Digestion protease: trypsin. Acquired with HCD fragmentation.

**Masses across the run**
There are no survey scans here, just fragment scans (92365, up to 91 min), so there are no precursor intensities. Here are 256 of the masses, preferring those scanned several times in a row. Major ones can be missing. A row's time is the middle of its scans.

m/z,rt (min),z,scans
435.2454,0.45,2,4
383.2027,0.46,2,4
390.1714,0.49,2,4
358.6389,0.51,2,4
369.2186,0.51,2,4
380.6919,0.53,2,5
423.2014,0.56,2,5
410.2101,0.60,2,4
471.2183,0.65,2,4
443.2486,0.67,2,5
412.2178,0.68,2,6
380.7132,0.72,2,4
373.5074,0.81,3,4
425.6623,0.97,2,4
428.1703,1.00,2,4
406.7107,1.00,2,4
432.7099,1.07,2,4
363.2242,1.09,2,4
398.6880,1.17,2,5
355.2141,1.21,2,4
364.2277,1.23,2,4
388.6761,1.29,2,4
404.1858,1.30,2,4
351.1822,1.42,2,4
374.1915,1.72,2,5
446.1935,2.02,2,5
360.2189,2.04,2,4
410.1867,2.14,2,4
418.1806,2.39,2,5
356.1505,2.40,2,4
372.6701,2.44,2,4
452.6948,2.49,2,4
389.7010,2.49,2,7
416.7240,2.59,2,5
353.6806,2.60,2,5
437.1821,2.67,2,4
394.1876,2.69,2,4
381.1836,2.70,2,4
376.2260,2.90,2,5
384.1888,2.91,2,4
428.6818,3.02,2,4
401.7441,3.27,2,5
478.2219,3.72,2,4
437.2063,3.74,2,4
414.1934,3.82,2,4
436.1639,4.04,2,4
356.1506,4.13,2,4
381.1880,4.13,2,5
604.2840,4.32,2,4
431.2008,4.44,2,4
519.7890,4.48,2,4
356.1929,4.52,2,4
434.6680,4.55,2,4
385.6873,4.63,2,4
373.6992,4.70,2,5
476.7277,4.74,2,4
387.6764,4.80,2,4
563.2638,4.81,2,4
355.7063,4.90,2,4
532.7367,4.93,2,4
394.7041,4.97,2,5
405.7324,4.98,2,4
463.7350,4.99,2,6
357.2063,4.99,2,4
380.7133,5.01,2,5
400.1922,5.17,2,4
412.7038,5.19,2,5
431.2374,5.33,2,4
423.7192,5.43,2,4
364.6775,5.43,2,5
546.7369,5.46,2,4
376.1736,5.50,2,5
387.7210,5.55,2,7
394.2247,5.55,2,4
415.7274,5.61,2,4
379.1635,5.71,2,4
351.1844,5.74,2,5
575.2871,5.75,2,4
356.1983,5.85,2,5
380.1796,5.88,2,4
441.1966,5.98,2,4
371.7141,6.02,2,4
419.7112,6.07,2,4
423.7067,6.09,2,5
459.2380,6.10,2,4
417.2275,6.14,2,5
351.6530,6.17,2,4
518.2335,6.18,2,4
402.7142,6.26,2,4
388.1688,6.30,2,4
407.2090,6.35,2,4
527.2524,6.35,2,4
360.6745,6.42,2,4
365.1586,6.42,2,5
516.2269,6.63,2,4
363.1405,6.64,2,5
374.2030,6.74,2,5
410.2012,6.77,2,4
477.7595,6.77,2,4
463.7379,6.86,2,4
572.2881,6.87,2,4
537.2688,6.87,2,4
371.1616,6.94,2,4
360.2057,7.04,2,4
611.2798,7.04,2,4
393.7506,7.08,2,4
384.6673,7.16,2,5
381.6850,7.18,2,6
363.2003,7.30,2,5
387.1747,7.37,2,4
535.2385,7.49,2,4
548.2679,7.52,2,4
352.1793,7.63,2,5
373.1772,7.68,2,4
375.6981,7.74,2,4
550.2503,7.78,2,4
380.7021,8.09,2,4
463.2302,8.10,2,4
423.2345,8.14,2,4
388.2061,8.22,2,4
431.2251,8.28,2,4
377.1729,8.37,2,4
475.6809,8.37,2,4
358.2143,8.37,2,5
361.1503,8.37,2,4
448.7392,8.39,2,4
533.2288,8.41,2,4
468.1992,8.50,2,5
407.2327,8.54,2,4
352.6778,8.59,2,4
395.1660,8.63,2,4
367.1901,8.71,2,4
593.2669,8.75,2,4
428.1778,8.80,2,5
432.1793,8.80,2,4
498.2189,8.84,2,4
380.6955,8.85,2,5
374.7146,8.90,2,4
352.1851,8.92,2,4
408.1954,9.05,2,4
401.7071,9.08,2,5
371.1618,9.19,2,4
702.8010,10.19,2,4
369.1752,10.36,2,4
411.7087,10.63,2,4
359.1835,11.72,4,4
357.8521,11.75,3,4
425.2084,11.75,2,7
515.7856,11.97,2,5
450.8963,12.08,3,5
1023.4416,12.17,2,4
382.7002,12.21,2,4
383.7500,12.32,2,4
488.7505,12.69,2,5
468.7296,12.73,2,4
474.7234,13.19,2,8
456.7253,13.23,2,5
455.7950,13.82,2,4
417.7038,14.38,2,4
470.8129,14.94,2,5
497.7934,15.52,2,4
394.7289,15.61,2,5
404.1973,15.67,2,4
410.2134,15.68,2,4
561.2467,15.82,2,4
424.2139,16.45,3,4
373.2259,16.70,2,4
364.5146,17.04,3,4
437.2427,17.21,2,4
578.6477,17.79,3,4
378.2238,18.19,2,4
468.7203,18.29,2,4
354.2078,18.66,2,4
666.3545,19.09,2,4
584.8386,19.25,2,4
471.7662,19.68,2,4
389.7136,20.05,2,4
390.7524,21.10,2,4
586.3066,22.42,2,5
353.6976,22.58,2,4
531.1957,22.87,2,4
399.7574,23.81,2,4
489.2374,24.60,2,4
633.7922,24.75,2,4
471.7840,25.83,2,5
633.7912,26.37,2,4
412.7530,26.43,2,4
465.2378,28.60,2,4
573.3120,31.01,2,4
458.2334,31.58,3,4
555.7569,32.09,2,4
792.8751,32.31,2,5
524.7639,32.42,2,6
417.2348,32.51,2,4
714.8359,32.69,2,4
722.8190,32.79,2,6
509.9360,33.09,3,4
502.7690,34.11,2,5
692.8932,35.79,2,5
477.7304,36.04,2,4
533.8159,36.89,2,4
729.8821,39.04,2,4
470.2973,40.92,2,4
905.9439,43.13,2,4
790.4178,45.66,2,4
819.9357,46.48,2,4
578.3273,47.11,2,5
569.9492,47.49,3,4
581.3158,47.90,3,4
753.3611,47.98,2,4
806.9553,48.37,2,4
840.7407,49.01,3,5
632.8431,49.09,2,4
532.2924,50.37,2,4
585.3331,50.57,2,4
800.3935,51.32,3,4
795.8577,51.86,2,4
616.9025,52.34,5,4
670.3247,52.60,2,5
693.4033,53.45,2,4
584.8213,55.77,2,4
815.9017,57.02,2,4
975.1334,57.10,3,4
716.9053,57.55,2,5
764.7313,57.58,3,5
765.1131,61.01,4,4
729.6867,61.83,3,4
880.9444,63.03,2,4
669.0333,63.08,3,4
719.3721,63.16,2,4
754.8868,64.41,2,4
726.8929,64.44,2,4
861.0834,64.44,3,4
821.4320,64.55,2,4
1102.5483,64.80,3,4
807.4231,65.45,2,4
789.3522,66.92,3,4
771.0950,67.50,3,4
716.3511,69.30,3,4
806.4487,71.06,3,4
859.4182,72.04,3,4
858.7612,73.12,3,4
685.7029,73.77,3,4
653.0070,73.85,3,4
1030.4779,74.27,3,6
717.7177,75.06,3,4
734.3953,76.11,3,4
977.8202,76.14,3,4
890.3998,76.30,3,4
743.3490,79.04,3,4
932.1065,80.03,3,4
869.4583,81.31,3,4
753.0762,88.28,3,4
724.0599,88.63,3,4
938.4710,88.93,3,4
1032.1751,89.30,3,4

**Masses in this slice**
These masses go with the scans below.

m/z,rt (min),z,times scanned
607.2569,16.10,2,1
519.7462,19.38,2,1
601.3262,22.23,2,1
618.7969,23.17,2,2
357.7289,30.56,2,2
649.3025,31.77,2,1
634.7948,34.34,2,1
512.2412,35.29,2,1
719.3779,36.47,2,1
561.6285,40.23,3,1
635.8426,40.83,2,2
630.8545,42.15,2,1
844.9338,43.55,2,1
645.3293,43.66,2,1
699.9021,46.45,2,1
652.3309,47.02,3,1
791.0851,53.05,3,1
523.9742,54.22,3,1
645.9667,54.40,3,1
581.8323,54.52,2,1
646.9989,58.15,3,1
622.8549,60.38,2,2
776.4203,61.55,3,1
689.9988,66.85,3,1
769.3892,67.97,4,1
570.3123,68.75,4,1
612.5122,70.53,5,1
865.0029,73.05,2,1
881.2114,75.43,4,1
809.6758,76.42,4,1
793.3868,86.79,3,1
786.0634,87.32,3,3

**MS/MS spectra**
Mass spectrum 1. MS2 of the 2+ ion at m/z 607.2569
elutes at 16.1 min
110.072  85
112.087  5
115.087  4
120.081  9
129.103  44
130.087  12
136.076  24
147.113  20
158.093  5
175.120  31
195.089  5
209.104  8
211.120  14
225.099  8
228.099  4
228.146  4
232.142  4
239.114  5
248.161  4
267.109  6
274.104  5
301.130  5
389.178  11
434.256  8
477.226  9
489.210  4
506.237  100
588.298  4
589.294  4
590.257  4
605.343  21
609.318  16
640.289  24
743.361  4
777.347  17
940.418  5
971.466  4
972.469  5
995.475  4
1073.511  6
Rank 1: DGTYHYNMGR
Conf.: 0.99
Assigned peaks: 175.120 is y1, 232.142 is y2, 477.226 is y4, 640.289 is y5, 777.347 is y6, 389.178 is y6(2+), 940.418 is y7, 274.104 is b3, 158.093 is y1-17, 110.072 is H immonium, 112.087 is R-17 immonium, 136.076 is Y immonium

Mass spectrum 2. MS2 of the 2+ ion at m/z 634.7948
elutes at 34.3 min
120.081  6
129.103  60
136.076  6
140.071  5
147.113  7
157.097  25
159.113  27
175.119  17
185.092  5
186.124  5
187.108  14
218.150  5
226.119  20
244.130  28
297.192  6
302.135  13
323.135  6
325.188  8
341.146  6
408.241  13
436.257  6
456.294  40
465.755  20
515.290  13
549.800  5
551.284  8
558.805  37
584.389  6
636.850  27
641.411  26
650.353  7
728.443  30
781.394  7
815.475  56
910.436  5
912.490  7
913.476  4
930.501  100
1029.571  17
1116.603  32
Rank 1: ETQEMVDFAAK
Conf.: 0.90
Assigned peaks: 147.113 is y1, 218.150 is y2, 436.257 is y4, 551.284 is y5, 650.353 is y6, 781.394 is y7, 910.436 is y8, 129.103 is y1-18, 341.146 is b3-18, 120.081 is F immonium

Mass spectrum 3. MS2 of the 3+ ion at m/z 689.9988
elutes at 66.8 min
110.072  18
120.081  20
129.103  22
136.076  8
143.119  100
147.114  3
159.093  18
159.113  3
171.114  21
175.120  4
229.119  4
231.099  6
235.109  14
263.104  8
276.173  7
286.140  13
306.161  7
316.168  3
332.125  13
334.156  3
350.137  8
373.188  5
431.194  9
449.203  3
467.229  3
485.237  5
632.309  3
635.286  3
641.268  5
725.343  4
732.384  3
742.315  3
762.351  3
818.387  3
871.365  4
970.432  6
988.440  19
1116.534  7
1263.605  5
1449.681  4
Rank 1: GIDFSVWFKPENYHTEV
Conf.: 0.99
Assigned peaks: 485.237 is y4, 762.351 is y6, 988.440 is y8, 1116.534 is y9, 1263.605 is y10, 632.309 is y10(2+), 1449.681 is y11, 725.343 is y11(2+), 818.387 is y13(2+), 171.114 is b2, 286.140 is b3, 229.119 is y2-18, 467.229 is y4-18, 970.432 is y8-18, 143.119 is a2, 231.099 is int(TE), 235.109 is int(FS), 263.104 is int(DF), 276.173 is int(FK), 306.161 is int(WF-28), 332.125 is int(DFS-18), 334.156 is int(WF), 350.137 is int(DFS), 373.188 is int(SVW), 449.203 is int(DFSV), 641.268 is int(PENYH), 742.315 is int(PENYHT), 110.072 is H immonium, 120.081 is F immonium, 136.076 is Y immonium, 159.093 is W immonium

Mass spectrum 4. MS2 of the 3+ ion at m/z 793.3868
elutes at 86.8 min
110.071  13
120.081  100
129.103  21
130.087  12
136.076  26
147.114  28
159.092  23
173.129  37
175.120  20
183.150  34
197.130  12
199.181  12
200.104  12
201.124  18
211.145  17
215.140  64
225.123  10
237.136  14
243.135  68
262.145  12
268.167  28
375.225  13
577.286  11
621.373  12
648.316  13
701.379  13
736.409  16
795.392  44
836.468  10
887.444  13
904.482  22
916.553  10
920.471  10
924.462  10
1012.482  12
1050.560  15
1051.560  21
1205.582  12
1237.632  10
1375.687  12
Rank 1: LELAQFAELEAFAQFASDLDK + a sodium ion in place of a proton (+21.982 Da) (site open)
Conf.: 0.40
Assigned peaks: 147.114 is y1, 262.145 is y2, 375.225 is y3, 577.286 is y5, 648.316 is y6, 795.392 is y7, 243.135 is b2, 129.103 is y1-18, 130.087 is y1-17, 225.123 is b2-18, 215.140 is a2, 200.104 is int(AQ), 120.081 is F immonium

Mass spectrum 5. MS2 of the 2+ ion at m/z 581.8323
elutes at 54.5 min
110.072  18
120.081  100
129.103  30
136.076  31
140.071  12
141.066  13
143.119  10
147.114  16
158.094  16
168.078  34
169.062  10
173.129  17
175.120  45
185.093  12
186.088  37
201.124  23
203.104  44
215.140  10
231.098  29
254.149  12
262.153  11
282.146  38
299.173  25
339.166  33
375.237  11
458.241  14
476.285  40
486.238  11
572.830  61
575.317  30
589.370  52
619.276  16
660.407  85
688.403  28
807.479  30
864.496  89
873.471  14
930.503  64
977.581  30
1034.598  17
Rank 1: QGLGFALTLSR
Conf.: 0.99
Assigned peaks: 175.120 is y1, 262.153 is y2, 375.237 is y3, 476.285 is y4, 589.370 is y5, 660.407 is y6, 807.479 is y7, 864.496 is y8, 977.581 is y9, 1034.598 is y10, 186.088 is b2, 299.173 is b3, 168.078 is b2-18, 169.062 is b2-17, 282.146 is b3-17, 339.166 is b4-17, 486.238 is b5-17, 158.094 is a2, 572.830 is precursor-18(2+), 173.129 is int(LS-28), 201.124 is int(LS), 215.140 is int(LT), 120.081 is F immonium

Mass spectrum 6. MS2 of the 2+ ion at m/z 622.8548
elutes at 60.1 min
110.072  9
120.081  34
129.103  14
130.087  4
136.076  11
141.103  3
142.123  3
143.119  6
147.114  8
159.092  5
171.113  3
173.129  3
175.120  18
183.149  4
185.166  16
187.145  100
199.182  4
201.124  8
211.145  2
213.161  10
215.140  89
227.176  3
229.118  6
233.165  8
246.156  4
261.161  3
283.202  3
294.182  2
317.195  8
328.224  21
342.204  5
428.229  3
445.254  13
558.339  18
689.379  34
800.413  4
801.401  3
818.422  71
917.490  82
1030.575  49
Rank 1: TLIVEMLQAAR
Conf.: 0.99
Assigned peaks: 175.120 is y1, 246.156 is y2, 317.195 is y3, 445.254 is y4, 558.339 is y5, 689.379 is y6, 818.422 is y7, 917.490 is y8, 1030.575 is y9, 215.140 is b2, 328.224 is b3, 428.229 is y4-17, 800.413 is y7-18, 801.401 is y7-17, 187.145 is a2, 185.166 is int(IV-28), 199.182 is int(LI-28), 201.124 is int(VE-28), 213.161 is int(IV), 227.176 is int(LI), 229.118 is int(VE), 342.204 is int(IVE)

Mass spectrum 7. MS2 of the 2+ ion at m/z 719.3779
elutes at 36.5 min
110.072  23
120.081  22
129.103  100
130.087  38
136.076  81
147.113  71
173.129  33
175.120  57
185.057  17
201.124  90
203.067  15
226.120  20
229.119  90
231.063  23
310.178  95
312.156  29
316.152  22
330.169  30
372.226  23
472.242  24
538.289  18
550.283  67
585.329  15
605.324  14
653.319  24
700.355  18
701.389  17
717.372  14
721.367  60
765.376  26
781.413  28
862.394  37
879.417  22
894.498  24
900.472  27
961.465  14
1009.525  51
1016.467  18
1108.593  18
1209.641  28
Rank 1: VETVDLKDIDYK
Conf.: 0.99
Assigned peaks: 147.113 is y1, 310.178 is y2, 538.289 is y4, 653.319 is y5, 781.413 is y6, 894.498 is y7, 1009.525 is y8, 1108.593 is y9, 1209.641 is y10, 605.324 is y10(2+), 229.119 is b2, 330.169 is b3, 900.472 is b8, 129.103 is y1-18, 130.087 is y1-17, 312.156 is b3-18, 201.124 is a2, 316.152 is int(TVD), 472.242 is int(DLKD), 136.076 is Y immonium

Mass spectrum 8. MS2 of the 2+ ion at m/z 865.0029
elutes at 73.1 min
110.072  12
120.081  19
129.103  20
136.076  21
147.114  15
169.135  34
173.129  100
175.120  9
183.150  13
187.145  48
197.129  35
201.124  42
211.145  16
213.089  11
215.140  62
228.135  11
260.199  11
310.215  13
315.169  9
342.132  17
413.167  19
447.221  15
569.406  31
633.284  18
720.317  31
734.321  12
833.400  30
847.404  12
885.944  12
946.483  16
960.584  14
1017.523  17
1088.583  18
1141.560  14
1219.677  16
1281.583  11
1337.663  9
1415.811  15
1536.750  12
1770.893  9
Rank 1: TIVPVMQYDIPIVIK
Conf.: 0.99
Assigned peaks: 147.114 is y1, 260.199 is y2, 569.406 is y5, 960.584 is y8, 1219.677 is y10, 1415.811 is y12, 215.140 is b2, 129.103 is y1-18, 197.129 is b2-18, 187.145 is a2, 310.215 is int(IVP), 734.321 is int(PVMQYD), 136.076 is Y immonium

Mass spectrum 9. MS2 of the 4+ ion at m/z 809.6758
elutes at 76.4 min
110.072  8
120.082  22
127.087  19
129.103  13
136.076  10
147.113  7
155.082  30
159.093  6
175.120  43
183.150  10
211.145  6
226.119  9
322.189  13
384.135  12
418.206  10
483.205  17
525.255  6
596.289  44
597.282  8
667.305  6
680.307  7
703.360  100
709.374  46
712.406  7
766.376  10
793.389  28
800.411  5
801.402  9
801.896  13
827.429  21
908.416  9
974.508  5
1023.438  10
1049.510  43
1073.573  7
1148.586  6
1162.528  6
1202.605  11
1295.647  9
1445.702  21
Rank 1: GPAPLSLALAHADIDDGKVVFVPWVETDFR
Conf.: 0.90
Assigned peaks: 175.120 is y1, 322.189 is y2, 667.305 is y5, 766.376 is y6, 1049.510 is y8, 525.255 is y8(2+), 1148.586 is y9, 1295.647 is y10, 155.082 is b2, 226.119 is b3, 127.087 is a2, 110.072 is H immonium, 120.082 is F immonium, 159.093 is W immonium

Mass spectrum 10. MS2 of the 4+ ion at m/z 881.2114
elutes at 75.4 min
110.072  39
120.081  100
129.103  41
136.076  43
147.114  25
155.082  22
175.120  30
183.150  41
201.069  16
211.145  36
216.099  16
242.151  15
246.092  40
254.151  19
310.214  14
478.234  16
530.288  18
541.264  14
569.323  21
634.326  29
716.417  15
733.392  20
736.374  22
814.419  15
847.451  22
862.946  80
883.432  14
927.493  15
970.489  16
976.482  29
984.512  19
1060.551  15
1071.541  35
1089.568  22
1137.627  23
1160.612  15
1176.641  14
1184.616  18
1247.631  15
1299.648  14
Rank 1: MNPLVSVLHLYDVVNTPGVTADISHMNTGAVVR selected as M+2
Conf.: 0.90
Assigned peaks: 175.120 is y1, 847.451 is y8, 984.512 is y9, 1071.541 is y10, 1184.616 is y11, 1299.648 is y12, 736.374 is y14(2+), 814.419 is y16(2+), 862.946 is y17(2+), 970.489 is y19(2+), 246.092 is b2, 1060.551 is y21-18(2+), 155.082 is int(PG), 183.150 is int(PL-28), 211.145 is int(PL), 216.099 is int(NT), 254.151 is int(PGV), 310.214 is int(PLV), 541.264 is int(PGVTAD), 110.072 is H immonium, 136.076 is Y immonium

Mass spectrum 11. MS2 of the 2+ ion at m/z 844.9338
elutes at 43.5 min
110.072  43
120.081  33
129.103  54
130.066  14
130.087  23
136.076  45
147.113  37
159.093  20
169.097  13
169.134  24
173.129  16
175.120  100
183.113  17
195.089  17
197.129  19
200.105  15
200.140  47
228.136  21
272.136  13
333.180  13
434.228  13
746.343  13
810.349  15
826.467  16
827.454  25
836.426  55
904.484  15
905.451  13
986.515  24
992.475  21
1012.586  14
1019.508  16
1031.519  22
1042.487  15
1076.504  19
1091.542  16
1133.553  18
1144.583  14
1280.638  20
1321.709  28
Rank 1: RDEFEQISAPVLER
Conf.: 0.90
Assigned peaks: 175.120 is y1, 1012.586 is y9, 272.136 is b2, 1076.504 is b9, 836.426 is precursor-17(2+), 120.081 is F immonium

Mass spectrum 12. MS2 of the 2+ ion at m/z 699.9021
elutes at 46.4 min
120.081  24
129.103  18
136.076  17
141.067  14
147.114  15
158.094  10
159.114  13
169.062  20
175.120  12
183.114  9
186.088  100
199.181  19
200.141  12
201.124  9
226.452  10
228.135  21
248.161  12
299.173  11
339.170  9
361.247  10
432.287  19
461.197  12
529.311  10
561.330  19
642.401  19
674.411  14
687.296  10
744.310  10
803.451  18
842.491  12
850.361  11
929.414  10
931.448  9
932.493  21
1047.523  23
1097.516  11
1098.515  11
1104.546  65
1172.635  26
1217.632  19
Rank 1: ILSESNILSAPVR
Conf.: 0.75
Assigned peaks: 175.120 is y1, 529.311 is y5, 642.401 is y6, 1172.635 is y11, 158.094 is y1-17, 199.181 is a2

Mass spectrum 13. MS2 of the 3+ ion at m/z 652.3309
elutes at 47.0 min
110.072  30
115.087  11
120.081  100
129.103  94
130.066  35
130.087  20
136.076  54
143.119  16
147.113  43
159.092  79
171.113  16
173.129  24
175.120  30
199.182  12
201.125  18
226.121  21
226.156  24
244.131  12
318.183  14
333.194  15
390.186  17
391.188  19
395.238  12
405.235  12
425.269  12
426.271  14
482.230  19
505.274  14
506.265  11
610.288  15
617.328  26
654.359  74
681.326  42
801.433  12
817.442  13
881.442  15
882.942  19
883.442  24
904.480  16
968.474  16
Rank 1: PKPMTVFWSSIAQSM[Oxidation]TK
Conf.: 0.99
Assigned peaks: 147.113 is y1, 482.230 is y4, 610.288 is y5, 681.326 is y6, 881.442 is y8, 968.474 is y9, 226.156 is b2, 654.359 is b6, 801.433 is b7, 129.103 is y1-18, 130.087 is y1-17, 617.328 is y6-64, 817.442 is y8-64, 904.480 is y9-64, 173.129 is int(TV-28), 201.125 is int(TV), 120.081 is F immonium, 159.092 is W immonium

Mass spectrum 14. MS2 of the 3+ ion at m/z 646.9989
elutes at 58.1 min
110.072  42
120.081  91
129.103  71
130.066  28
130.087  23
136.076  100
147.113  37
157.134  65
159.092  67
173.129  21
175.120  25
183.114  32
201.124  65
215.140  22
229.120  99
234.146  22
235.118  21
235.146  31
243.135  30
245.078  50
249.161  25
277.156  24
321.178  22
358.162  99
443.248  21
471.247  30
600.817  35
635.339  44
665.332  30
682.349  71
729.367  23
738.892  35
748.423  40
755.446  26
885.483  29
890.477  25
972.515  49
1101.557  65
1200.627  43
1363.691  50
Rank 1: PKPMTVFWSSIAQSMTK
Conf.: 0.60
Assigned peaks: 147.113 is y1, 665.332 is y6, 129.103 is y1-18, 130.087 is y1-17, 120.081 is F immonium, 159.092 is W immonium

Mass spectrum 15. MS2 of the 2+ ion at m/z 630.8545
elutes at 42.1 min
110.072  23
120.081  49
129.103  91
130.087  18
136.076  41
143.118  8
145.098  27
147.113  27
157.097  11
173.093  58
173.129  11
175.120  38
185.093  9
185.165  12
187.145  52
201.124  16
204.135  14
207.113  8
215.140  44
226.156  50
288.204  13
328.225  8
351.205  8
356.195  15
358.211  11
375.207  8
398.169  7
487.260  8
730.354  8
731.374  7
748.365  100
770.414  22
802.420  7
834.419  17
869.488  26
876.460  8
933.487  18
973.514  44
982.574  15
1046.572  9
Against scan 6, the neutral mass is about 16.00 Da heavier. Shared peaks include scan 6's b2, b3 and y1. Shifted by that mass: scan 6's y7 to 834.419, y8 to 933.487, y9 to 1046.572.
Rank 1: TLIVEM[Oxidation]LQAAR
Conf.: 0.90
Assigned peaks: 175.120 is y1, 834.419 is y7, 933.487 is y8, 1046.572 is y9, 215.140 is b2, 328.225 is b3, 770.414 is y7-64, 869.488 is y8-64, 982.574 is y9-64, 187.145 is a2

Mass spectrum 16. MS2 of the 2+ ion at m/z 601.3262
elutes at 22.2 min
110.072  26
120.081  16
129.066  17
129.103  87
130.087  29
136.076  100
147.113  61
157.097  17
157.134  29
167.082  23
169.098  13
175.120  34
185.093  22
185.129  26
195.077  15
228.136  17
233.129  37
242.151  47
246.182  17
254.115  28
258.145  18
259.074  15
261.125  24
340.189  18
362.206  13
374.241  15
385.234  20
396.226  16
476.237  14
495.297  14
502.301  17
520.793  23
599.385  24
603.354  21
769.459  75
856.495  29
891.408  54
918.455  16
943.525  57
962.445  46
Rank 1: LAVEDKLEER
Conf.: 0.75
Close rivals: LLREAQESGAK, probability 0.05
More than one peptide fits the precursor and some of the fragments.
Assigned peaks, assuming the first: 175.120 is y1, 918.455 is y7, 185.129 is b2, 157.134 is a2
Apparently also in the isolation window: GALASDNVDDVK [z=2] - 129.066 is b2, 147.113 is y1, 242.151 is b3, 246.182 is y2, 476.237 is y4, 891.408 is y8, 962.445 is y9

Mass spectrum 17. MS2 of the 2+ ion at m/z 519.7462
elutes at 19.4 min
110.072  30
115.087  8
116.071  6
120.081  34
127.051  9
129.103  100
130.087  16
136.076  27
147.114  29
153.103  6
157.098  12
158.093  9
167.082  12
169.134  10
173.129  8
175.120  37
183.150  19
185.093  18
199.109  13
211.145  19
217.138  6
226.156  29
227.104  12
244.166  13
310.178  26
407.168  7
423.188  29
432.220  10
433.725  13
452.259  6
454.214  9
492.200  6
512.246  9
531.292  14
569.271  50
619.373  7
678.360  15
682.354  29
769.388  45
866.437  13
Rank 1: GDPSLGYSSR
Conf.: 0.99
Assigned peaks: 175.120 is y1, 512.246 is y4, 569.271 is y5, 682.354 is y6, 769.388 is y7, 866.437 is y8, 433.725 is y8(2+), 158.093 is y1-17, 136.076 is Y immonium

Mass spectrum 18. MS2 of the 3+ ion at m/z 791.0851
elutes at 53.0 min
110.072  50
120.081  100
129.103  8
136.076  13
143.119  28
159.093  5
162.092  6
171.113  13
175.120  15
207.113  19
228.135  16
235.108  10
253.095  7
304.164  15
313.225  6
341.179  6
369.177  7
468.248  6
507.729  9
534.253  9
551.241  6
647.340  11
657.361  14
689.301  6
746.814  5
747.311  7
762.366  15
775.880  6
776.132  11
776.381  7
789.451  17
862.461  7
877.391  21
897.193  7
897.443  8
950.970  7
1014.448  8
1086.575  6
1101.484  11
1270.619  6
Rank 1: AVGIYASLVNINAYHQPGVEAGK
Conf.: 0.60
Assigned peaks: 657.361 is y7, 1270.619 is y12, 171.113 is b2, 228.135 is b3, 129.103 is y1-18, 143.119 is a2, 110.072 is H immonium, 136.076 is Y immonium
Apparently also in the isolation window: FSQGLAQDPTTRRIWFGIATAHDFESHDDITEER [z=5] - 175.120 is y1, 235.108 is b2, 304.164 is y2, 534.253 is y4, 647.340 is y5, 762.366 is y6, 877.391 is y7, 1014.448 is y8, 1101.484 is y9

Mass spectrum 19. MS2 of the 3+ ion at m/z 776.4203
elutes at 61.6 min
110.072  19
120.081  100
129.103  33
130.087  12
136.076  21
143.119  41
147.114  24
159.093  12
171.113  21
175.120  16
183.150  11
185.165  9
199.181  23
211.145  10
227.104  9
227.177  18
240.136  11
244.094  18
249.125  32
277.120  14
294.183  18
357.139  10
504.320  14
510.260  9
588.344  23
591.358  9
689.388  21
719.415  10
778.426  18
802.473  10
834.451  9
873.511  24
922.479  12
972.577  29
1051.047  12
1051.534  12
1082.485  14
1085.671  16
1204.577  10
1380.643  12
Rank 1: ILASVGAEADDDRVDLLLSQVK
Conf.: 0.60
Assigned peaks: 147.114 is y1, 922.479 is y17(2+), 1051.047 is y20(2+), 227.177 is b2, 129.103 is y1-18, 130.087 is y1-17, 199.181 is a2

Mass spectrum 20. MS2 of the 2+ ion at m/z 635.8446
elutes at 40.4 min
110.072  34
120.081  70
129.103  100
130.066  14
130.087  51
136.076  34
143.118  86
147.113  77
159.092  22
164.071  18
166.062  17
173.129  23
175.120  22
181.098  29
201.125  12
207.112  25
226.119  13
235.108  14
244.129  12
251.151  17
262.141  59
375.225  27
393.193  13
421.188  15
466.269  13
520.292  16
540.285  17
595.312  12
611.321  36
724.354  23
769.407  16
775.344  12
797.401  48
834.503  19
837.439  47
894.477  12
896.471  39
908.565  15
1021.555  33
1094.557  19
Rank 1: SFK[Methyl]YAWVLDK
Conf.: 0.90
Assigned peaks: 147.113 is y1, 262.141 is y2, 375.225 is y3, 894.477 is y7, 235.108 is b2, 540.285 is b4, 611.321 is b5, 797.401 is b6, 896.471 is b7, 129.103 is y1-18, 130.087 is y1-17, 244.129 is y2-18, 207.112 is a2, 769.407 is a6, 421.188 is int(YAW), 120.081 is F immonium, 136.076 is Y immonium, 159.092 is W immonium

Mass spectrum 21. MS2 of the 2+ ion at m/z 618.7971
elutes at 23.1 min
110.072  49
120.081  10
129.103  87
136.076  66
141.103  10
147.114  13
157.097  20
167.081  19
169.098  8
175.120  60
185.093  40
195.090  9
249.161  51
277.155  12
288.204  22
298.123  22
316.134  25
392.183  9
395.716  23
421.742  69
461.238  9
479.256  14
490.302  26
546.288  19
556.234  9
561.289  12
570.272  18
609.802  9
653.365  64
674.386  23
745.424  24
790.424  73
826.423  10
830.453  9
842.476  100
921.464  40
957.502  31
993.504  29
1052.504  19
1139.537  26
Rank 1: PSMMHYTITR
Conf.: 0.99
Assigned peaks: 175.120 is y1, 490.302 is y4, 653.365 is y5, 790.424 is y6, 395.716 is y6(2+), 921.464 is y7, 461.238 is y7(2+), 1052.504 is y8, 1139.537 is y9, 570.272 is y9(2+), 185.093 is b2, 316.134 is b3, 167.081 is b2-18, 298.123 is b3-18, 157.097 is a2, 110.072 is H immonium, 136.076 is Y immonium

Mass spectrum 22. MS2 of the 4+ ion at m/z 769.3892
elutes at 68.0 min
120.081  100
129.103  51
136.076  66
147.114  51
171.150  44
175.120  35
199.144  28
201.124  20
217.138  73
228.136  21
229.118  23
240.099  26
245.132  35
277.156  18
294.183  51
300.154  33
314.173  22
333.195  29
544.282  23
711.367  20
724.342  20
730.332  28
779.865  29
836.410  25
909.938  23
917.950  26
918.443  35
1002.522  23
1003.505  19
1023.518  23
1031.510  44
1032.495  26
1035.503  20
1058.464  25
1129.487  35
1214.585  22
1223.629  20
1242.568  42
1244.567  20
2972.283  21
Rank 1: MILDAIEQVGGIYLVTADHGNAEDM[Oxidation]VKR
Conf.: 0.90
Assigned peaks: 175.120 is y1, 1035.503 is y9, 730.332 is y13(2+), 779.865 is y14(2+), 836.410 is y15(2+), 917.950 is y16(2+), 1031.510 is y19(2+), 245.132 is b2, 544.282 is b5, 1223.629 is b12-17, 217.138 is a2, 228.136 is int(GGI), 300.154 is int(LDA), 314.173 is int(AIE), 136.076 is Y immonium, 918.443 is y16(2+)+i

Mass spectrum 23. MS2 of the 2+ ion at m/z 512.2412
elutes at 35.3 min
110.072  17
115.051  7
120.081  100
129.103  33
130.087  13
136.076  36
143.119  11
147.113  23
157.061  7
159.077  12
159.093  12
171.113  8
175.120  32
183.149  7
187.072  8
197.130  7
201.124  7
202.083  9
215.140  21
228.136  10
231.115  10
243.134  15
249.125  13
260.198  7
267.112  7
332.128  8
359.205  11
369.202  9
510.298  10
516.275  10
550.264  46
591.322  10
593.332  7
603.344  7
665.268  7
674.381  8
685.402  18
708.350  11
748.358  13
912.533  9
Rank 1: no peptide assigned

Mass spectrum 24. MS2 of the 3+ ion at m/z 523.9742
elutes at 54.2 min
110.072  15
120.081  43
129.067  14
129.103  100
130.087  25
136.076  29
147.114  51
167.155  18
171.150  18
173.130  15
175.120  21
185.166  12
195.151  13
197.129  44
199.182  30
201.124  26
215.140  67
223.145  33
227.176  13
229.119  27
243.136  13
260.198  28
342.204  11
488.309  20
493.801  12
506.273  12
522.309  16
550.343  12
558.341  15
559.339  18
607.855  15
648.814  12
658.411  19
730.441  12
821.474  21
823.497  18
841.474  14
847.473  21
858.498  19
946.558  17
Rank 1: EIIDLKQEIVELK
Conf.: 0.99
Assigned peaks: 147.114 is y1, 260.198 is y2, 488.309 is y4, 730.441 is y6, 858.498 is y7, 493.801 is y8(2+), 550.343 is y9(2+), 607.855 is y10(2+), 243.136 is b2, 129.103 is y1-18, 130.087 is y1-17, 841.474 is y7-17, 215.140 is a2, 342.204 is int(IID)

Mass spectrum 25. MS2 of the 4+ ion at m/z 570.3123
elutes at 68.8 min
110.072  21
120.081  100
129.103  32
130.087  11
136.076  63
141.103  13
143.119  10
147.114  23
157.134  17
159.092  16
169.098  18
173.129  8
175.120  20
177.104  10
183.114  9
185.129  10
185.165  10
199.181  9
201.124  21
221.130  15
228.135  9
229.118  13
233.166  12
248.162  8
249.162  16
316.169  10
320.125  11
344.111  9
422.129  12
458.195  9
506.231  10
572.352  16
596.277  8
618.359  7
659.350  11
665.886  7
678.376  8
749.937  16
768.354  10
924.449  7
Rank 1: LDGFYIAPAFMDKLVVHITK
Conf.: 0.90
Assigned peaks: 147.114 is y1, 248.162 is y2, 665.886 is y11(2+), 749.937 is y13(2+), 229.118 is b2, 596.277 is b5, 129.103 is y1-18, 130.087 is y1-17, 201.124 is a2, 141.103 is int(AP-28), 157.134 is int(IA-28), 169.098 is int(AP), 185.129 is int(IA), 316.169 is int(PAF), 320.125 is int(DGF), 110.072 is H immonium, 120.081 is F immonium, 136.076 is Y immonium

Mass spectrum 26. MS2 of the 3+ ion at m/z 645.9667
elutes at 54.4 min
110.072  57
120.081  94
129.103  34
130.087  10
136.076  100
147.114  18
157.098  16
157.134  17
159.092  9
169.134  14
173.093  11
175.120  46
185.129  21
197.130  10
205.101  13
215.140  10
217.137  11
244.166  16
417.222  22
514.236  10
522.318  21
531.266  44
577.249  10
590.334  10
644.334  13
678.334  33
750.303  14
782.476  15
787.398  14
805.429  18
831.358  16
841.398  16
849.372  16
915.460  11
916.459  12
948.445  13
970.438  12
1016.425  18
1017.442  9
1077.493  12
Rank 1: EADDLHSVVEYFNGANR
Conf.: 0.90
Assigned peaks: 175.120 is y1, 417.222 is y4, 531.266 is y5, 678.334 is y6, 841.398 is y7, 970.438 is y8, 514.236 is y5-17, 750.303 is b7-18, 849.372 is b8-18, 948.445 is b9-18, 1077.493 is b10-18, 173.093 is a2, 110.072 is H immonium, 120.081 is F immonium, 136.076 is Y immonium

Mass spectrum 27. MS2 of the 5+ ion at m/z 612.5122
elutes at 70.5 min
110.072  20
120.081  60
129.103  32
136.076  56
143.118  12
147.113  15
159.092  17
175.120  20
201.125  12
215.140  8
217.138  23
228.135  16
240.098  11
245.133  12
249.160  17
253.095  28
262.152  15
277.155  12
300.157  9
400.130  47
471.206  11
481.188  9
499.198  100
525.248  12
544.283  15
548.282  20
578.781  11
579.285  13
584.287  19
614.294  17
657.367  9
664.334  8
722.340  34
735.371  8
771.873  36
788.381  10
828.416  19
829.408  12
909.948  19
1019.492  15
Relative to scan 22, the neutral mass is about 16.00 Da lighter. Recurring here: scan 22's b2, b5 and y1. Moved by the same mass, divided by the ion's charge: that scan's y9 to 1019.492, y13(2+) to 722.340, y14(2+) to 771.873, y15(2+) to 828.416, y16(2+) to 909.948.
Rank 1: MILDAIEQVGGIYLVTADHGNAEDMVKR
Conf.: 0.90
Assigned peaks: 175.120 is y1, 1019.492 is y9, 578.781 is y10(2+), 722.340 is y13(2+), 771.873 is y14(2+), 828.416 is y15(2+), 909.948 is y16(2+), 245.133 is b2, 544.283 is b5, 657.367 is b6, 217.138 is a2, 228.135 is int(GGI), 300.157 is int(LDA), 110.072 is H immonium, 136.076 is Y immonium, 579.285 is y10(2+)+i

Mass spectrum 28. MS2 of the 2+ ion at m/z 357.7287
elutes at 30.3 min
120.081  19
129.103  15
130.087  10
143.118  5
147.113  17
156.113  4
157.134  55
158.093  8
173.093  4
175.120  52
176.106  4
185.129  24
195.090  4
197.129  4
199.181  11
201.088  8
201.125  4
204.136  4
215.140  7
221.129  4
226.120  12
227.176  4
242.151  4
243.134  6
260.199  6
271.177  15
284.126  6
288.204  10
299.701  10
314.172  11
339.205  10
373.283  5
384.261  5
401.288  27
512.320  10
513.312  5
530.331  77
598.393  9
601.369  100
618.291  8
Rank 1: unknown

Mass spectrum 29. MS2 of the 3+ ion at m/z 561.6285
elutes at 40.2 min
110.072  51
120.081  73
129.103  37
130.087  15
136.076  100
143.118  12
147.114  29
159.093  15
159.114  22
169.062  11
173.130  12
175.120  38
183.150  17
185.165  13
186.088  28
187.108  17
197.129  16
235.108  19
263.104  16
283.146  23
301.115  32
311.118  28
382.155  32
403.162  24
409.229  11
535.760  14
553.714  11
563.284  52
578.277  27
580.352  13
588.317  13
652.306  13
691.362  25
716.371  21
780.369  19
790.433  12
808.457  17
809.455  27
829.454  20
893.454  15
Rank 1: [Acetyl]-MHAPVLVLQDSM[Oxidation]KR
Conf.: 0.99
Assigned peaks: 175.120 is y1, 652.306 is y5, 780.369 is y6, 893.454 is y7, 311.118 is b2, 382.155 is b3, 578.277 is b5, 691.362 is b6, 790.433 is b7, 716.371 is y6-64, 829.454 is y7-64, 110.072 is H immonium

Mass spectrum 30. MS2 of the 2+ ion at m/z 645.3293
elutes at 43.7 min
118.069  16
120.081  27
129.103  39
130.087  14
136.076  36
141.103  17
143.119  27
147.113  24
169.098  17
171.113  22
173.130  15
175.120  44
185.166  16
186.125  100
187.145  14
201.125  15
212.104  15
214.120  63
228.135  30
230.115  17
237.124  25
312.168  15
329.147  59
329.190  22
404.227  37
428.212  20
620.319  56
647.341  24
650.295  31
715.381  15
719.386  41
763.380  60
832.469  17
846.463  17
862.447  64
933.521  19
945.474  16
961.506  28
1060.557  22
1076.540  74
Rank 1: NVDVVIMDTAGR
Conf.: 0.99
Assigned peaks: 175.120 is y1, 404.227 is y4, 650.295 is y6, 763.380 is y7, 862.447 is y8, 1076.540 is y10, 214.120 is b2, 329.147 is b3, 428.212 is b4, 186.125 is a2, 212.104 is int(TAG-18), 230.115 is int(TAG)
Apparently also in the isolation window: GLGETLVGAYPGR [z=2] - 171.113 is b2, 228.135 is b3, 620.319 is y6, 719.386 is y7, 832.469 is y8, 933.521 is y9, 961.506 is b10

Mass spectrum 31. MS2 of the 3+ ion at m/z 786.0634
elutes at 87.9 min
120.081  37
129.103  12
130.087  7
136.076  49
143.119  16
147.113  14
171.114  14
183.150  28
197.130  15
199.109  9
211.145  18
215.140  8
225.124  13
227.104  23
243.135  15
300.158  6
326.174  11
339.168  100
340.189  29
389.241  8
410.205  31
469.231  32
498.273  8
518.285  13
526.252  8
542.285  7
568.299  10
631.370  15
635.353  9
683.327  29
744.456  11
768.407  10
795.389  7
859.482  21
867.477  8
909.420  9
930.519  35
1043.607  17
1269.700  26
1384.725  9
Rank 1: LELAQFAELEAFAQFASDLDK
Conf.: 0.60
Assigned peaks: 147.113 is y1, 795.389 is y7, 243.135 is b2, 129.103 is y1-18, 130.087 is y1-17, 225.124 is b2-18, 215.140 is a2, 120.081 is F immonium

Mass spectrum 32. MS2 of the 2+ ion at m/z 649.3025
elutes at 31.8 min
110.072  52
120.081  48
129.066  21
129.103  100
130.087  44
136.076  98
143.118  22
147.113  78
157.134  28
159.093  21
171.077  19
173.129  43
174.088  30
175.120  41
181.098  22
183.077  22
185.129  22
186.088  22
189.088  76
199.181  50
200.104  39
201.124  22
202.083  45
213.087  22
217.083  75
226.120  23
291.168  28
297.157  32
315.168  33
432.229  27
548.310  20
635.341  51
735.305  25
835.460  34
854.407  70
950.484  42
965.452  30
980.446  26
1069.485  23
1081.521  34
Rank 1: SEMDSLSSGIGSK
Conf.: 0.99
Assigned peaks: 147.113 is y1, 291.168 is y3, 548.310 is y6, 635.341 is y7, 835.460 is y9, 950.484 is y10, 1081.521 is y11, 217.083 is b2, 129.103 is y1-18, 130.087 is y1-17, 189.088 is a2, 315.168 is int(SGIG)

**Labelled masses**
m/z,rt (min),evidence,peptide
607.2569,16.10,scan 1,DGTYHYNMGR
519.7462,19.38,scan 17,GDPSLGYSSR
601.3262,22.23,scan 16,LAVEDKLEER (uncertain)
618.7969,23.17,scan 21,PSMMHYTITR
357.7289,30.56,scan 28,unassigned
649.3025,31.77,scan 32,SEMDSLSSGIGSK
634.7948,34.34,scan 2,ETQEMVDFAAK
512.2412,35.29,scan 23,unassigned
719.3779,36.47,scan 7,VETVDLKDIDYK
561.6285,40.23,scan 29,[Acetyl]-MHAPVLVLQDSM[Oxidation]KR
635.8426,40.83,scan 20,SFK[Methyl]YAWVLDK
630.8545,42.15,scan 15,TLIVEM[Oxidation]LQAAR
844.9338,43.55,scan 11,RDEFEQISAPVLER
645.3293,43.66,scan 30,NVDVVIMDTAGR
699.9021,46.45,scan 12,ILSESNILSAPVR (uncertain)
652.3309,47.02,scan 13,PKPMTVFWSSIAQSM[Oxidation]TK
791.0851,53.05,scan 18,AVGIYASLVNINAYHQPGVEAGK (uncertain)
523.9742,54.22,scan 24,EIIDLKQEIVELK
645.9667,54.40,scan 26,EADDLHSVVEYFNGANR
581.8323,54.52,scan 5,QGLGFALTLSR
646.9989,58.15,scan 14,PKPMTVFWSSIAQSMTK (uncertain)
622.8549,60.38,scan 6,TLIVEMLQAAR
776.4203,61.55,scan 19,ILASVGAEADDDRVDLLLSQVK (uncertain)
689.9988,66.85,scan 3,GIDFSVWFKPENYHTEV
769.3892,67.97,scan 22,MILDAIEQVGGIYLVTADHGNAEDM[Oxidation]VKR
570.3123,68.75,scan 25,LDGFYIAPAFMDKLVVHITK
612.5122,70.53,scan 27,MILDAIEQVGGIYLVTADHGNAEDMVKR
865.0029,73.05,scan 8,TIVPVMQYDIPIVIK
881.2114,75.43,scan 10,MNPLVSVLHLYDVVNTPGVTADISHMNTGAVVR selected as M+2
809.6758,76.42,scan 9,GPAPLSLALAHADIDDGKVVFVPWVETDFR
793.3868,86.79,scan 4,LELAQFAELEAFAQFASDLDK + a sodium ion in place of a proton (+21.982 Da) (site open) (only a guess)
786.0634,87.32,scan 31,LELAQFAELEAFAQFASDLDK (uncertain)